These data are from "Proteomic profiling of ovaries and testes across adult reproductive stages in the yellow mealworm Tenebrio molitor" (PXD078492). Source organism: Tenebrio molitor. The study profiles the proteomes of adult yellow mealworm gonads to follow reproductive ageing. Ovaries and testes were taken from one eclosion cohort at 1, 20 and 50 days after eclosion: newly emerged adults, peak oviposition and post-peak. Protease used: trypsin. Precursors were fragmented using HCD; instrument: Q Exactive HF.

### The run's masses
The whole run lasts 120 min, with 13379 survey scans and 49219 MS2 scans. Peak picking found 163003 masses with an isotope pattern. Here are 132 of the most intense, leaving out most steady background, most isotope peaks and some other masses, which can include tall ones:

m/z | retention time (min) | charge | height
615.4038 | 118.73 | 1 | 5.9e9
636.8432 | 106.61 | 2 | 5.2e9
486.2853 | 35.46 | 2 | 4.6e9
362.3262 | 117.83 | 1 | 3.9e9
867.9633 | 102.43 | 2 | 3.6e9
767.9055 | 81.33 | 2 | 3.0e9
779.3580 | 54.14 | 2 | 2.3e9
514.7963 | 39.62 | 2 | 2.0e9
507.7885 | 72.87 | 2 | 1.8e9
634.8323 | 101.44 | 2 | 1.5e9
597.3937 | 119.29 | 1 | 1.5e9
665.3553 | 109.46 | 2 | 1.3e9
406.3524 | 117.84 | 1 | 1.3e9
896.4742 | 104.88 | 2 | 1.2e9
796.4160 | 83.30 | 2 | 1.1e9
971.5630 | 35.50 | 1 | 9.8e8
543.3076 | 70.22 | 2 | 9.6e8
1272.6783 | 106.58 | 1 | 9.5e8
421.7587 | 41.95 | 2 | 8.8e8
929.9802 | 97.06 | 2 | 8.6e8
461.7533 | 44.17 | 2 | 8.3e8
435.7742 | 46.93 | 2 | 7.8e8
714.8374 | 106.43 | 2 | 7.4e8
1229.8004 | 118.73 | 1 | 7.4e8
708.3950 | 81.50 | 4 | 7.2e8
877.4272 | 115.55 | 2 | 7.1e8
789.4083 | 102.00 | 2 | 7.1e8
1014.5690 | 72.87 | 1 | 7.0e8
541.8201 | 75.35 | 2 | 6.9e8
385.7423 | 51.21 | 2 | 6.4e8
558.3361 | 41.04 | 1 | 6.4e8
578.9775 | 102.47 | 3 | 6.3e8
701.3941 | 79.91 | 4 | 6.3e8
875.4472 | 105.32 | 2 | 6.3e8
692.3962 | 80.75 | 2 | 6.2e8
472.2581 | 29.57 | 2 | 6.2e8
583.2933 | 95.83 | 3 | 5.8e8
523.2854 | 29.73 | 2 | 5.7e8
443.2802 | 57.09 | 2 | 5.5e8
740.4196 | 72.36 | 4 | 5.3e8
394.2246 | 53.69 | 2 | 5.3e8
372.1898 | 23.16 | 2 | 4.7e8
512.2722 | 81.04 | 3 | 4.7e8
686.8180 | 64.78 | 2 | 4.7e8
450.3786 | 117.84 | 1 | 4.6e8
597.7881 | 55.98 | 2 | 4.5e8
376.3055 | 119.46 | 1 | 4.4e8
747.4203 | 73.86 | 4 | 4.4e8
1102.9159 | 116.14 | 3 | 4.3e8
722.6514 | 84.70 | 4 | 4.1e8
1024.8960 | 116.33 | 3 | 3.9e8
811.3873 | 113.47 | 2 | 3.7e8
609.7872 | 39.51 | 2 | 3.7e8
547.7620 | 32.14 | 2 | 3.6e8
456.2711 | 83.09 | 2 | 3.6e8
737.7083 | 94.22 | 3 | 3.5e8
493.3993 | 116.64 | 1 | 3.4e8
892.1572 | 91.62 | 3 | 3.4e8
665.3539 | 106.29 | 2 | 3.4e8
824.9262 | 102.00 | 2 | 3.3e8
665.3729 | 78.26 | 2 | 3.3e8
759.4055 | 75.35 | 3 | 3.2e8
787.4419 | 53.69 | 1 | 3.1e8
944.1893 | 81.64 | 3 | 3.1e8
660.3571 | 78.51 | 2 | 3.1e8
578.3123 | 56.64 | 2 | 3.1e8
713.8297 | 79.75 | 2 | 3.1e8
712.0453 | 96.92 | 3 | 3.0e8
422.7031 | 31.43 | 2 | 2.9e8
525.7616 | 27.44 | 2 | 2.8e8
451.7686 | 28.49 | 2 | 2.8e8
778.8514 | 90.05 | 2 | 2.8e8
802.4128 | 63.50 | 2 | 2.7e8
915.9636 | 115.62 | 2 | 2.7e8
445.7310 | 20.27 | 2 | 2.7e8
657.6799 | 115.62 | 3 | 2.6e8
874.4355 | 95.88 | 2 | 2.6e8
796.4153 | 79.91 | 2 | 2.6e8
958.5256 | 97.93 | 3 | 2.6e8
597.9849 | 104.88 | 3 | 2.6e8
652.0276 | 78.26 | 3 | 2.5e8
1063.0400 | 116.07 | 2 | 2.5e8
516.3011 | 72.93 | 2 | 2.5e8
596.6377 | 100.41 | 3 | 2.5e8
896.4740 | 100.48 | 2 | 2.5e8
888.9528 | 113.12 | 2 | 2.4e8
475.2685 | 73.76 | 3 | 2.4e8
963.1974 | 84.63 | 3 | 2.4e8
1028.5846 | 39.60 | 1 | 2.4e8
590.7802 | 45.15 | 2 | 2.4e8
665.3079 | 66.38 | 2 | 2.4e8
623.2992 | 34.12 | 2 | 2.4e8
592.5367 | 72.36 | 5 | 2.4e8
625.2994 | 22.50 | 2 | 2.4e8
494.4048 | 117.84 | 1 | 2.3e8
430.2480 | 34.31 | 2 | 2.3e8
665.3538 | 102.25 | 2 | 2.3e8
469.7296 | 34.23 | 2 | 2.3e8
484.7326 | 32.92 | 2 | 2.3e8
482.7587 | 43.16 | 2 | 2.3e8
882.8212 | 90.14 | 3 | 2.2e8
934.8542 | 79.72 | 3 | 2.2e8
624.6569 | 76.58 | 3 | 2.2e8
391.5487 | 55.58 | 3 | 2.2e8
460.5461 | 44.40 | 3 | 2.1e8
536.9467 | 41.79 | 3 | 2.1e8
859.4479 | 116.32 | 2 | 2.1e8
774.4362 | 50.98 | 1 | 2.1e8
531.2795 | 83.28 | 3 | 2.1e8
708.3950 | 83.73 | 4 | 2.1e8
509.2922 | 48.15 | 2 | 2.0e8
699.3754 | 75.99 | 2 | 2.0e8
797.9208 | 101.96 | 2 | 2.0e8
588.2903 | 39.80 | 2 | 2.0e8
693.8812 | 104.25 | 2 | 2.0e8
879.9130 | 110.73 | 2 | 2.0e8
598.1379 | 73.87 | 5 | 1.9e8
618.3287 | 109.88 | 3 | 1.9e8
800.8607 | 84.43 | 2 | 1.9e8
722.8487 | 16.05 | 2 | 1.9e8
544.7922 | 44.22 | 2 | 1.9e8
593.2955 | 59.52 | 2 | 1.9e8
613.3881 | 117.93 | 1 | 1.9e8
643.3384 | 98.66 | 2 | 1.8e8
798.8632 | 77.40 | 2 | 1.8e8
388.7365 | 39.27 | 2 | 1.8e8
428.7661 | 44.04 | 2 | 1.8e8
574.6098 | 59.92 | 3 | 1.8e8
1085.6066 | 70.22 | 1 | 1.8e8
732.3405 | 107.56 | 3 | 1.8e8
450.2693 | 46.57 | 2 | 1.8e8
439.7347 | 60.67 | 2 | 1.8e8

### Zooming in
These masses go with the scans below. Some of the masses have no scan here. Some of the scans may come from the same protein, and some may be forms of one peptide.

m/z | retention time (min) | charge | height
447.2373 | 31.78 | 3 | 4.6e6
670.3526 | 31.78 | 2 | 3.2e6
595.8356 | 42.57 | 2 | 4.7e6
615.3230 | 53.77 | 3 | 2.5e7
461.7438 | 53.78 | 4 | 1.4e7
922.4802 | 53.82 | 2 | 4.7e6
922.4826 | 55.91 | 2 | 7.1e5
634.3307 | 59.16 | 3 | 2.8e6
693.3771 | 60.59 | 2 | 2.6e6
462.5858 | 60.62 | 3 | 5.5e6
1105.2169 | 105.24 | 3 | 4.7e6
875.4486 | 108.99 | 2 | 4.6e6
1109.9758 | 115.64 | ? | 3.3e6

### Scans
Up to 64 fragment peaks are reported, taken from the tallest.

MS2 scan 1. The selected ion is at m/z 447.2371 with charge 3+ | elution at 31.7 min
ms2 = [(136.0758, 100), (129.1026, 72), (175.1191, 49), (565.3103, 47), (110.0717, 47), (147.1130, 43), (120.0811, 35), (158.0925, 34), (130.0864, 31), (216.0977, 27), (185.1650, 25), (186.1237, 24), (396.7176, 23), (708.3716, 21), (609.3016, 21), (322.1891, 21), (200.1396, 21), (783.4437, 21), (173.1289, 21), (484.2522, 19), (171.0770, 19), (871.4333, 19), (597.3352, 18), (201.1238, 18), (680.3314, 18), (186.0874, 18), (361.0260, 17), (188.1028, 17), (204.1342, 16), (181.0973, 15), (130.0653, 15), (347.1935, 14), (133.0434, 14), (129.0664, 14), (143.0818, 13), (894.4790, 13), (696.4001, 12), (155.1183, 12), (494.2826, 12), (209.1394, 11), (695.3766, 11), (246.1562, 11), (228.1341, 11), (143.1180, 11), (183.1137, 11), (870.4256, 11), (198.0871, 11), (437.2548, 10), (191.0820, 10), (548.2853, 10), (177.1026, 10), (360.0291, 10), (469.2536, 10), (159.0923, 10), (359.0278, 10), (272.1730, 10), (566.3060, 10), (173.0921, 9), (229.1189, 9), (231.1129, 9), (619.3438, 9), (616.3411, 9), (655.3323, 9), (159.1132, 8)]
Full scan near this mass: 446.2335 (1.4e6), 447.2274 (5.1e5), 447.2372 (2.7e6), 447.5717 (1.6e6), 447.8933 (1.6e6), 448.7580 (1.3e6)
Rank 1: NTNVQSVLHAEK
Confidence in the match: 99%
Protein: Cullin-3 (GEV33_010066, A0A8J6HEJ6)
Peak assignments:
  110.07 imm(H)
  129.10 y1-H2O
  130.09 y1-NH3
  147.11 y1
  188.10 a2
  198.09 b2-H2O
  216.10 b2
  322.19 LHA internal
  347.19 y3
  437.25 SVLH internal
  484.25 y4
  597.34 y5
  696.40 y6
  783.44 y7
  894.48 y8-NH3

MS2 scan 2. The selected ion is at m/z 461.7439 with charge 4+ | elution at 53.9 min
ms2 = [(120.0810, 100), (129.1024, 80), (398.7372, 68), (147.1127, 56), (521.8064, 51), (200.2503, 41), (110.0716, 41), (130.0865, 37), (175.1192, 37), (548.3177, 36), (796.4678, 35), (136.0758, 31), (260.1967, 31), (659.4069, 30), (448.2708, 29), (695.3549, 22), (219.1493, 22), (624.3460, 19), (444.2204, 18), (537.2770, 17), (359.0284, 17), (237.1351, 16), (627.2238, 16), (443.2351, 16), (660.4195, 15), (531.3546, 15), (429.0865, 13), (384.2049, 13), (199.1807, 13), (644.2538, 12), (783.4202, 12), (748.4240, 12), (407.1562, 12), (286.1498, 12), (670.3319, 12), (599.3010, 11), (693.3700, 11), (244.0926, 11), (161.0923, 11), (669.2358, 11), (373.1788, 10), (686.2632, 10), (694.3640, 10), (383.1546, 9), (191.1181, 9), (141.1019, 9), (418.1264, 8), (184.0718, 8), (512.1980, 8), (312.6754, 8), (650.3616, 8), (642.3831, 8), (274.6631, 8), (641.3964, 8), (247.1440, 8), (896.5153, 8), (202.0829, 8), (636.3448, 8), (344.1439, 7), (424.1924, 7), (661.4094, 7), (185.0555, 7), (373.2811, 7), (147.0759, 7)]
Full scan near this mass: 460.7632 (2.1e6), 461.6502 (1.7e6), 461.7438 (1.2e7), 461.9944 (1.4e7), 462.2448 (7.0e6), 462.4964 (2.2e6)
Rank 1: NDTKEDVFVHQSAIIK
Confidence in the match: 99%
Protein: Cullin-3 (GEV33_010066, A0A8J6HEJ6)
Peak assignments:
  110.07 imm(H)
  120.08 imm(F)
  129.10 y1-H2O
  130.09 y1-NH3
  147.11 y1
  202.08 a2
  219.15 VF-CO internal
  237.14 VH internal
  247.14 VF internal
  260.20 y2
  344.14 EDV internal
  373.28 y3
  384.20 FVH internal
  398.74 y7++
  424.19 HQSA internal
  448.27 y8++
  521.81 y9++
  531.35 y5
  641.40 y6-H2O
  642.38 y6-NH3
  659.41 y6
  686.26 b6-NH3
  693.37 y12++
  748.42 y13-H2O++
  796.47 y7

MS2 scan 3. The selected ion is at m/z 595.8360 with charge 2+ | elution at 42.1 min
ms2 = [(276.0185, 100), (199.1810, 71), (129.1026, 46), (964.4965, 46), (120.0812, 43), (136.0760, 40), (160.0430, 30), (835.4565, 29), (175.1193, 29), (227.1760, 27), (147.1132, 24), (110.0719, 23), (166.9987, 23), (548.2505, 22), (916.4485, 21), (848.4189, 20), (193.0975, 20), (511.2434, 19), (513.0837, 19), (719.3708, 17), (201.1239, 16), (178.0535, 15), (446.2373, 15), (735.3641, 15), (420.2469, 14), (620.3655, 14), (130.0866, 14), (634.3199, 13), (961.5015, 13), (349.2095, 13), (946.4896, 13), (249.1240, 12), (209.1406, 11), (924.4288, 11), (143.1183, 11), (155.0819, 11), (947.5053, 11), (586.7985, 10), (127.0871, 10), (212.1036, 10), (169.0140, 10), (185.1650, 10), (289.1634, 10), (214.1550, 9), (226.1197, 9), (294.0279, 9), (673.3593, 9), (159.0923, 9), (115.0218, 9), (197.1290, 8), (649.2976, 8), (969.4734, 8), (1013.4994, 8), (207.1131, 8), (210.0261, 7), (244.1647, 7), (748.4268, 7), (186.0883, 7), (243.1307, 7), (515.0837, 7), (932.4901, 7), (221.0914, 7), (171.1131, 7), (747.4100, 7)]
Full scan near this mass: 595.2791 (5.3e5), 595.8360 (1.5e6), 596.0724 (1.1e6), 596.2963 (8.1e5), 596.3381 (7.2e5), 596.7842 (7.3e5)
Rank 1: LLESQSLATTK
Confidence in the match: 99%
Protein: Cullin-3 (GEV33_010066, A0A8J6HEJ6)
Peak assignments:
  129.10 y1-H2O
  130.09 y1-NH3
  147.11 y1
  199.18 a2
  227.18 b2
  349.21 y3
  420.25 y4
  620.37 y6
  748.43 y7
  835.46 y8
  946.49 y9-H2O
  964.50 y9

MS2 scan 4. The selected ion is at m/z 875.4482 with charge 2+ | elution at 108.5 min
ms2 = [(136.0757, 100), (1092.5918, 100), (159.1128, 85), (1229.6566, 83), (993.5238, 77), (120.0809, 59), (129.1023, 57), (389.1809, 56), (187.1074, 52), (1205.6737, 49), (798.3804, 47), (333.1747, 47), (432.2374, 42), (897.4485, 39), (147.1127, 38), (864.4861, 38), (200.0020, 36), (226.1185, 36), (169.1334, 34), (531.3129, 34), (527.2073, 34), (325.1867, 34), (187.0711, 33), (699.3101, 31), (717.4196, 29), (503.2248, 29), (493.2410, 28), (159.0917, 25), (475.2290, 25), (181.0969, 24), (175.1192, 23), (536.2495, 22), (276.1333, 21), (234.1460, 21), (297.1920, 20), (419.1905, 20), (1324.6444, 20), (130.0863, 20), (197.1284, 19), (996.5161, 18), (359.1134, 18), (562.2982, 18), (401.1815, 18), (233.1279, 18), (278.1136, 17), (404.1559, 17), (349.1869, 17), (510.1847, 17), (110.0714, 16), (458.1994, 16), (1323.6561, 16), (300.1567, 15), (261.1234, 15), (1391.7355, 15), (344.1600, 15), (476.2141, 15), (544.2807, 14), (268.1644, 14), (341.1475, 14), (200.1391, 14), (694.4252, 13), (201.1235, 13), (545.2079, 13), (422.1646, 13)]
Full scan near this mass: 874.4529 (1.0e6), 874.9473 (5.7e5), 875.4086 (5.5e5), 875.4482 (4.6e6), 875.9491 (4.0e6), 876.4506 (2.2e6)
Rank 1: SVGDGEIVEFSVVVGEK
Confidence in the match: 99%
Protein: Cullin-3 (GEV33_010066, A0A8J6HEJ6)
Peak assignments:
  120.08 imm(F)
  129.10 y1-H2O
  130.09 y1-NH3
  147.11 y1
  159.11 a2
  187.11 b2
  226.12 b3-H2O
  300.16 GEI internal
  333.17 y3
  341.15 b4-H2O
  527.21 b6-H2O
  531.31 y5
  717.42 y7
  864.49 y8
  993.52 y9
  1092.59 y10
  1205.67 y11
  1391.74 y13

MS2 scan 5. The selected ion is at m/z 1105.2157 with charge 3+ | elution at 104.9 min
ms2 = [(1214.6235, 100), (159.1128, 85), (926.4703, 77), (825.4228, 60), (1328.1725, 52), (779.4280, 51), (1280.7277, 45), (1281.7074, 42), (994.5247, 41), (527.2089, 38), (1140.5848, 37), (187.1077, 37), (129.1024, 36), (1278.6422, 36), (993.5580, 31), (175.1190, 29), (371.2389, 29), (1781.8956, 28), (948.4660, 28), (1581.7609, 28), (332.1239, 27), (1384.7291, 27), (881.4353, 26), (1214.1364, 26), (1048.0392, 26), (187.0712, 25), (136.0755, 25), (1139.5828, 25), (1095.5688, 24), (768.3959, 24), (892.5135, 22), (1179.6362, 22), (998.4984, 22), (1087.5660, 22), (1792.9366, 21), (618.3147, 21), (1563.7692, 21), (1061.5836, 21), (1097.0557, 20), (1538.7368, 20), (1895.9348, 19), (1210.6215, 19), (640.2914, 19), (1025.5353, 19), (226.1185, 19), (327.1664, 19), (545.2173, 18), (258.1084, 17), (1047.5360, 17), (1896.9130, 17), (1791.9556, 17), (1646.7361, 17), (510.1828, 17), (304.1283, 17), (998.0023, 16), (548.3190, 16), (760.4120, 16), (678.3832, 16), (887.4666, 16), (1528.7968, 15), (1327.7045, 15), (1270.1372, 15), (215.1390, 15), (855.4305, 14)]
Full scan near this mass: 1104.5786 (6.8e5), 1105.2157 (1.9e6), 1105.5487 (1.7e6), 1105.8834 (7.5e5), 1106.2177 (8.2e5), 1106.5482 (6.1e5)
Rank 1: SVGDGEIVEFSVVVGEKGNEAANVTGPNGEPVR at M+1
Confidence in the match: 99%
Protein: Cullin-3 (GEV33_010066, A0A8J6HEJ6)
Peak assignments:
  159.11 a2
  175.12 y1
  187.07 GE internal
  187.11 b2
  226.12 b3-H2O
  371.24 y3
  527.21 b6-H2O
  545.22 b6
  640.29 b7-H2O
  768.40 y7
  825.42 y8
  855.43 y17++
  926.47 y9
  948.47 y19++
  998.00 y20++
  998.50 y20++ 13C
  1025.54 y10
  1047.54 y21++
  1048.04 y21++ 13C
  1097.06 y22++
  1139.58 y11
  1140.58 y23++
  1210.62 y12
  1270.14 y25-NH3++
  1278.64 y25++
  1328.17 y26++
  1384.73 y27++
  1563.77 y31++
  1581.76 y16
  1895.93 y19

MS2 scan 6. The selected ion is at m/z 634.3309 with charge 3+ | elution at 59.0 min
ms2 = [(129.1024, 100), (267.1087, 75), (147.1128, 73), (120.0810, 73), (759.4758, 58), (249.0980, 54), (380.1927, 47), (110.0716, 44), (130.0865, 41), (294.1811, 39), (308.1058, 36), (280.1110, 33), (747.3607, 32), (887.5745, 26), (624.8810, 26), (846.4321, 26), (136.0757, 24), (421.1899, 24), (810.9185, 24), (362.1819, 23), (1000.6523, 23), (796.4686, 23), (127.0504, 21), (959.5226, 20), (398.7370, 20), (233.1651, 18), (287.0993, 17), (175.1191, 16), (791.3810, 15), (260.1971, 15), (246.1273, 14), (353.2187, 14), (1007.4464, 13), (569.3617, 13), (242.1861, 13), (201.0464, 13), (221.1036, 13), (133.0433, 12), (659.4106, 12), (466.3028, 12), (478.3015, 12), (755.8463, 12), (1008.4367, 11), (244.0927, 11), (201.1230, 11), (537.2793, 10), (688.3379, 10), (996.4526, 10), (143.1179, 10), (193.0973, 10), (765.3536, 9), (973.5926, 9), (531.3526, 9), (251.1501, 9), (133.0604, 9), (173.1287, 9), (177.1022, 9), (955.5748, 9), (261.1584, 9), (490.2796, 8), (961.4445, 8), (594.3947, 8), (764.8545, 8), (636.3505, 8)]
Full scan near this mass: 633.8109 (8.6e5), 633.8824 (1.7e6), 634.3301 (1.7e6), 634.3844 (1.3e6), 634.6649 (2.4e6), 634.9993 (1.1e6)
Rank 1: [+57.0215]-NDTKEDVFVHQSAIIK
Confidence in the match: 35%
Protein: Cullin-3 (GEV33_010066, A0A8J6HEJ6), if the peptide is right
Peak assignments:
  110.07 imm(H)
  120.08 imm(F)
  129.10 y1-H2O
  130.09 y1-NH3
  147.11 y1
  242.19 y2-H2O
  260.20 y2
  287.10 b2
  398.74 y7++
  421.19 b7-H2O++
  531.35 y5
  659.41 y6
  755.85 b13-H2O++
  764.85 b13++
  765.35 b13++ 13C
  796.47 y7

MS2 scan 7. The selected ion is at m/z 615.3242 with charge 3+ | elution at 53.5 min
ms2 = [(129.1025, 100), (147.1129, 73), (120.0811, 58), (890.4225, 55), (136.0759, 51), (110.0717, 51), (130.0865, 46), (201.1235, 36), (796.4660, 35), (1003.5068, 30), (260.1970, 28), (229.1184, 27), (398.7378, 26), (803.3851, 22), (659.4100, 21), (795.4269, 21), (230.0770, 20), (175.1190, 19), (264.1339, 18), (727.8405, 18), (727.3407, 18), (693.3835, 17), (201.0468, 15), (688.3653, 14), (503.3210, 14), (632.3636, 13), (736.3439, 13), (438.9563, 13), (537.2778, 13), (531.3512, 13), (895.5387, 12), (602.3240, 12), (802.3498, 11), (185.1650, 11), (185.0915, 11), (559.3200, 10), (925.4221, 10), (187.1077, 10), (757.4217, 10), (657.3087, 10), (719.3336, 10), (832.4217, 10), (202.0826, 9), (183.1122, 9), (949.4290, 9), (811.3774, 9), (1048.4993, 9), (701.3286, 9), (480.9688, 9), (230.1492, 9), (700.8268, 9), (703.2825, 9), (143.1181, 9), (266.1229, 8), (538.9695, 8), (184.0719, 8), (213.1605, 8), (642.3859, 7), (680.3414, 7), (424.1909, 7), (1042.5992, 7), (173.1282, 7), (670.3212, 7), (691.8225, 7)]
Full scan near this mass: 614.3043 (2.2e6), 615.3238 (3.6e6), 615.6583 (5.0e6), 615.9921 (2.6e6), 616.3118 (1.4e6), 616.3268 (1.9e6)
Same neutral mass as scan 2, in a different charge state and at about the same time. Recurring here: scan 2's y1, y2, y5, y6, y7, y7++ and y12++.
Rank 1: NDTKEDVFVHQSAIIK
Confidence in the match: 99%
Protein: Cullin-3 (GEV33_010066, A0A8J6HEJ6)
Peak assignments:
  110.07 imm(H)
  120.08 imm(F)
  129.10 y1-H2O
  130.09 y1-NH3
  147.11 y1
  202.08 a2
  230.08 b2
  230.15 TK internal
  260.20 y2
  266.12 HQ internal
  398.74 y7++
  424.19 HQSA internal
  531.35 y5
  538.97 y14+++
  642.39 y6-NH3
  657.31 b11++
  659.41 y6
  691.82 b12-H2O++
  693.38 y12++
  700.83 b12++
  701.33 b12++ 13C
  703.28 b6
  727.34 b13-H2O++
  727.84 b13-NH3++
  736.34 b13++
  757.42 y13++
  796.47 y7
  802.35 b7
  895.54 y8
  949.43 b8
  1042.60 y9
  1048.50 b9

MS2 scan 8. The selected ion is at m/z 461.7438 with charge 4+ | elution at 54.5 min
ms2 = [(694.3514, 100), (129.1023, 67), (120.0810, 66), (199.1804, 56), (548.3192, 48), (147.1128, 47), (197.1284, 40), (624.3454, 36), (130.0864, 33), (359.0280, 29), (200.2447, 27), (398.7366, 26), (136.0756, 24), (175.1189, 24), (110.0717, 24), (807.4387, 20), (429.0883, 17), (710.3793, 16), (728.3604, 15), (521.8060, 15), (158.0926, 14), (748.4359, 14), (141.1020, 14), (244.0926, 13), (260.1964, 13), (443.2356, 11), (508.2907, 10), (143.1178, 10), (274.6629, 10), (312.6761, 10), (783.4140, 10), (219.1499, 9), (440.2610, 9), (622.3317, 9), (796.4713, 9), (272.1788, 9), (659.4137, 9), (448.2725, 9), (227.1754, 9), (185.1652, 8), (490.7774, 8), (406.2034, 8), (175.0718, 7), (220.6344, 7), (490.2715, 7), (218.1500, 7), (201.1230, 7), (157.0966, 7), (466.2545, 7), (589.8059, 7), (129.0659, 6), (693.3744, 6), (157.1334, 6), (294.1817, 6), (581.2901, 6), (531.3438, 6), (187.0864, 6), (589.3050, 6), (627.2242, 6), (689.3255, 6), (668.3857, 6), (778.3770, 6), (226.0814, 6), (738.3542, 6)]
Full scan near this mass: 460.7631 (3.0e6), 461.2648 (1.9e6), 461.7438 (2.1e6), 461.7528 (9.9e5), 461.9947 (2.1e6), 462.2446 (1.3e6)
The same precursor as scan 2. Recurring here: scan 2's y2, y5, y6, y7, y7++, y8++, y9++ and y12++.
Rank 1: NDTKEDVFVHQSAIIK
Confidence in the match: 99%
Protein: Cullin-3 (GEV33_010066, A0A8J6HEJ6)
Peak assignments:
  110.07 imm(H)
  120.08 imm(F)
  129.10 y1-H2O
  130.09 y1-NH3
  147.11 y1
  260.20 y2
  398.74 y7++
  448.27 y8++
  521.81 y9++
  531.34 y5
  659.41 y6
  693.37 y12++
  796.47 y7

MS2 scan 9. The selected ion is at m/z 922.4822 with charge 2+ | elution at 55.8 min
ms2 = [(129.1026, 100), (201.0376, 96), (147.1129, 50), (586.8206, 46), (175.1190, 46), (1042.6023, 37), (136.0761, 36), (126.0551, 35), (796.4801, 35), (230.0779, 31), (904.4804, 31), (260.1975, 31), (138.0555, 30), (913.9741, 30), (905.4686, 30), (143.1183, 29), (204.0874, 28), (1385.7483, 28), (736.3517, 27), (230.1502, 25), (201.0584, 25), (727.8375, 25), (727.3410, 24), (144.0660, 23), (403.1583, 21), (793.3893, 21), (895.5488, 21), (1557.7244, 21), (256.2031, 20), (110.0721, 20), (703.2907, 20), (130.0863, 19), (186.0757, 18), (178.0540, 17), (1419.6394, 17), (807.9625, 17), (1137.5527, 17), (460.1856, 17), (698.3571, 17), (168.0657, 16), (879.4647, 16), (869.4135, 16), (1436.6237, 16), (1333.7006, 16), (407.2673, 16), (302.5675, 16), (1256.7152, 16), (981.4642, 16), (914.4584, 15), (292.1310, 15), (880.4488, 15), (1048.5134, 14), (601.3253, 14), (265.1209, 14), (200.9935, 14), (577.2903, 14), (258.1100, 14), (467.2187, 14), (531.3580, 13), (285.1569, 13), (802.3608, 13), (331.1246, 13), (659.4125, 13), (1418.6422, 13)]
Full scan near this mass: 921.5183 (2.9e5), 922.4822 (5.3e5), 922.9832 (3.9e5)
The same neutral mass as scan 7, in a different charge state, but 2 min later. Shared peaks include scan 7's b13++, y1, y2, y5, y6, y7, y8 and y9.
Rank 1: NDTKEDVFVHQSAIIK
Confidence in the match: 99%
Protein: Cullin-3 (GEV33_010066, A0A8J6HEJ6)
Peak assignments:
  110.07 imm(H)
  129.10 y1-H2O
  130.09 y1-NH3
  147.11 y1
  230.08 b2
  260.20 y2
  331.12 b3
  531.36 y5
  659.41 y6
  703.29 b6
  727.34 b13-H2O++
  727.84 b13-NH3++
  736.35 b13++
  796.48 y7
  802.36 b7
  895.55 y8
  913.97 prec-NH3++
  1042.60 y9
  1048.51 b9
  1256.72 y11
  1385.75 y12

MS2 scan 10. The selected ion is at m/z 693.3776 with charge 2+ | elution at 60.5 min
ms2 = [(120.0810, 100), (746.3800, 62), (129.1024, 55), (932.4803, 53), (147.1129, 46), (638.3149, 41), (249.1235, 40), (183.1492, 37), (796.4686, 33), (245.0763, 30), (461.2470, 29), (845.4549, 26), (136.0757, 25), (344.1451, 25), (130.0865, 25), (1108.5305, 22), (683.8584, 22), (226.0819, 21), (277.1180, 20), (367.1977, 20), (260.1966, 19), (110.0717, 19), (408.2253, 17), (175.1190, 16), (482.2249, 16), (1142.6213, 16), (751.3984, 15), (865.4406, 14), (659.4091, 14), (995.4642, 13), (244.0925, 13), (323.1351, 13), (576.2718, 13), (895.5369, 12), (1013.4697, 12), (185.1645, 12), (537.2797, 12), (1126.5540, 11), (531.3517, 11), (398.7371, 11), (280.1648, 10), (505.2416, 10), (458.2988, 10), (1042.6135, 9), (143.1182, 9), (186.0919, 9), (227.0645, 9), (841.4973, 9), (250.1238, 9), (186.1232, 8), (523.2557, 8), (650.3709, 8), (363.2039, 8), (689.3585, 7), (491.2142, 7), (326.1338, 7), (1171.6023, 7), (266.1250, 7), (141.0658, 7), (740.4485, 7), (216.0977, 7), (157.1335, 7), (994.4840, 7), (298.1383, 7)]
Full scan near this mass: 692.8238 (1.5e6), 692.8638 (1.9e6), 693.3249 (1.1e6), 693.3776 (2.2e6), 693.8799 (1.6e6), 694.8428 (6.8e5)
Compared with scan 8, this peptide measures about 458.21 Da lighter. Recurring here: scan 8's y1, y2, y5, y6, y7 and y7++.
Rank 1: EDVFVHQSAIIK
Confidence in the match: 99%
Protein: Cullin-3 (GEV33_010066, A0A8J6HEJ6)
Peak assignments:
  110.07 imm(H)
  120.08 imm(F)
  129.10 y1-H2O
  130.09 y1-NH3
  147.11 y1
  227.06 b2-H2O
  245.08 b2
  260.20 y2
  326.13 b3-H2O
  344.15 b3
  398.74 y7++
  491.21 b4
  531.35 y5
  659.41 y6
  796.47 y7
  895.54 y8
  995.46 b9-H2O
  1013.47 b9
  1042.61 y9
  1126.55 b10
Likely co-fragmented peptide: FENENIGVDGYK/2 at m/z 692.82, with b2 277.12, y3 367.20, y4 482.22, y6 638.31, y7 751.40, y8 865.44, y9 994.48, y10 1108.53

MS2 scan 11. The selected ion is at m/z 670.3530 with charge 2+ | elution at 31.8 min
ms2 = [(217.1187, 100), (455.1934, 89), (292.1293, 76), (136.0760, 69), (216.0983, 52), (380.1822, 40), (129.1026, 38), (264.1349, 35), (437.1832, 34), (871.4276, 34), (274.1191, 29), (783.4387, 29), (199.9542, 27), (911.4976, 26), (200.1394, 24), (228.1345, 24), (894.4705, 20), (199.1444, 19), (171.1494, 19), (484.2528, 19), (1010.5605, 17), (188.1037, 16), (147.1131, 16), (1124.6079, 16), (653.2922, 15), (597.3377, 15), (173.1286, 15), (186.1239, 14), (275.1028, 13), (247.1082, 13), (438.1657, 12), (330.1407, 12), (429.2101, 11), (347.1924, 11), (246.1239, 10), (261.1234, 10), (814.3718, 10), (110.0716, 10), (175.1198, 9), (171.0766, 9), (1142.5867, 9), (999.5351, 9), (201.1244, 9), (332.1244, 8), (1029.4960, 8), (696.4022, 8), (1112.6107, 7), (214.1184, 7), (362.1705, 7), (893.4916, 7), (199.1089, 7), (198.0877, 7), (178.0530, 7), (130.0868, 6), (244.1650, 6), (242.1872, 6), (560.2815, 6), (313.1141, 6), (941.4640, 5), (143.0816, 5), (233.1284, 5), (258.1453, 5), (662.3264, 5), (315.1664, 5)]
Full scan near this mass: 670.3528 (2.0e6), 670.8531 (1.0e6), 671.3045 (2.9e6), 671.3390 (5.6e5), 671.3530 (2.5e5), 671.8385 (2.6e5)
Same neutral mass as scan 1, at another charge and at about the same time. The peaks in common include scan 1's b2, y1, y3, y4, y5, y6 and y7.
Rank 1: NTNVQSVLHAEK
Confidence in the match: 99%
Protein: Cullin-3 (GEV33_010066, A0A8J6HEJ6)
Peak assignments:
  110.07 imm(H)
  129.10 y1-H2O
  130.09 y1-NH3
  147.11 y1
  188.10 a2
  198.09 b2-H2O
  216.10 b2
  258.15 y2-H2O
  313.11 b3-NH3
  315.17 TNV internal
  330.14 b3
  347.19 y3
  429.21 b4
  484.25 y4
  597.34 y5
  696.40 y6
  783.44 y7
  893.49 y8-H2O
  894.47 y8-NH3
  911.50 y8
  1010.56 y9
  1124.61 y10

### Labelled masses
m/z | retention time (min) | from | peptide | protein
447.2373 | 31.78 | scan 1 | NTNVQSVLHAEK | Cullin-3 (A0A8J6HEJ6)
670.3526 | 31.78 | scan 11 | NTNVQSVLHAEK | Cullin-3 (A0A8J6HEJ6)
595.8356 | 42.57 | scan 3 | LLESQSLATTK | Cullin-3 (A0A8J6HEJ6)
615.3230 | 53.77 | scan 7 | NDTKEDVFVHQSAIIK | Cullin-3 (A0A8J6HEJ6)
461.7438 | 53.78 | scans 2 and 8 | NDTKEDVFVHQSAIIK | Cullin-3 (A0A8J6HEJ6)
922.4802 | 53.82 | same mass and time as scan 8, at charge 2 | NDTKEDVFVHQSAIIK | Cullin-3 (A0A8J6HEJ6)
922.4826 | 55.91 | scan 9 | NDTKEDVFVHQSAIIK | Cullin-3 (A0A8J6HEJ6)
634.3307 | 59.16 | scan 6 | [+57.0215]-NDTKEDVFVHQSAIIK (only a guess) | Cullin-3 (A0A8J6HEJ6), if the peptide is right
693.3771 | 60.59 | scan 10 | EDVFVHQSAIIK | Cullin-3 (A0A8J6HEJ6)
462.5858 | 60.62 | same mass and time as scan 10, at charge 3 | EDVFVHQSAIIK | Cullin-3 (A0A8J6HEJ6)
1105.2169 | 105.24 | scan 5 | SVGDGEIVEFSVVVGEKGNEAANVTGPNGEPVR at M+1 | Cullin-3 (A0A8J6HEJ6)
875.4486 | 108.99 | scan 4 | SVGDGEIVEFSVVVGEK | Cullin-3 (A0A8J6HEJ6)
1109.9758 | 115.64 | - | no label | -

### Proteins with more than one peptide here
- Scans 1, 2, 3, 4, 5, 7, 8, 9, 10 and 11: 6 peptides of Cullin-3 (GEV33_010066, A0A8J6HEJ6). These scans cover residues 97-107, 153-164, 1936-1951 and 1960-1992 of its 2189 residues. Scan 6 may belong here too.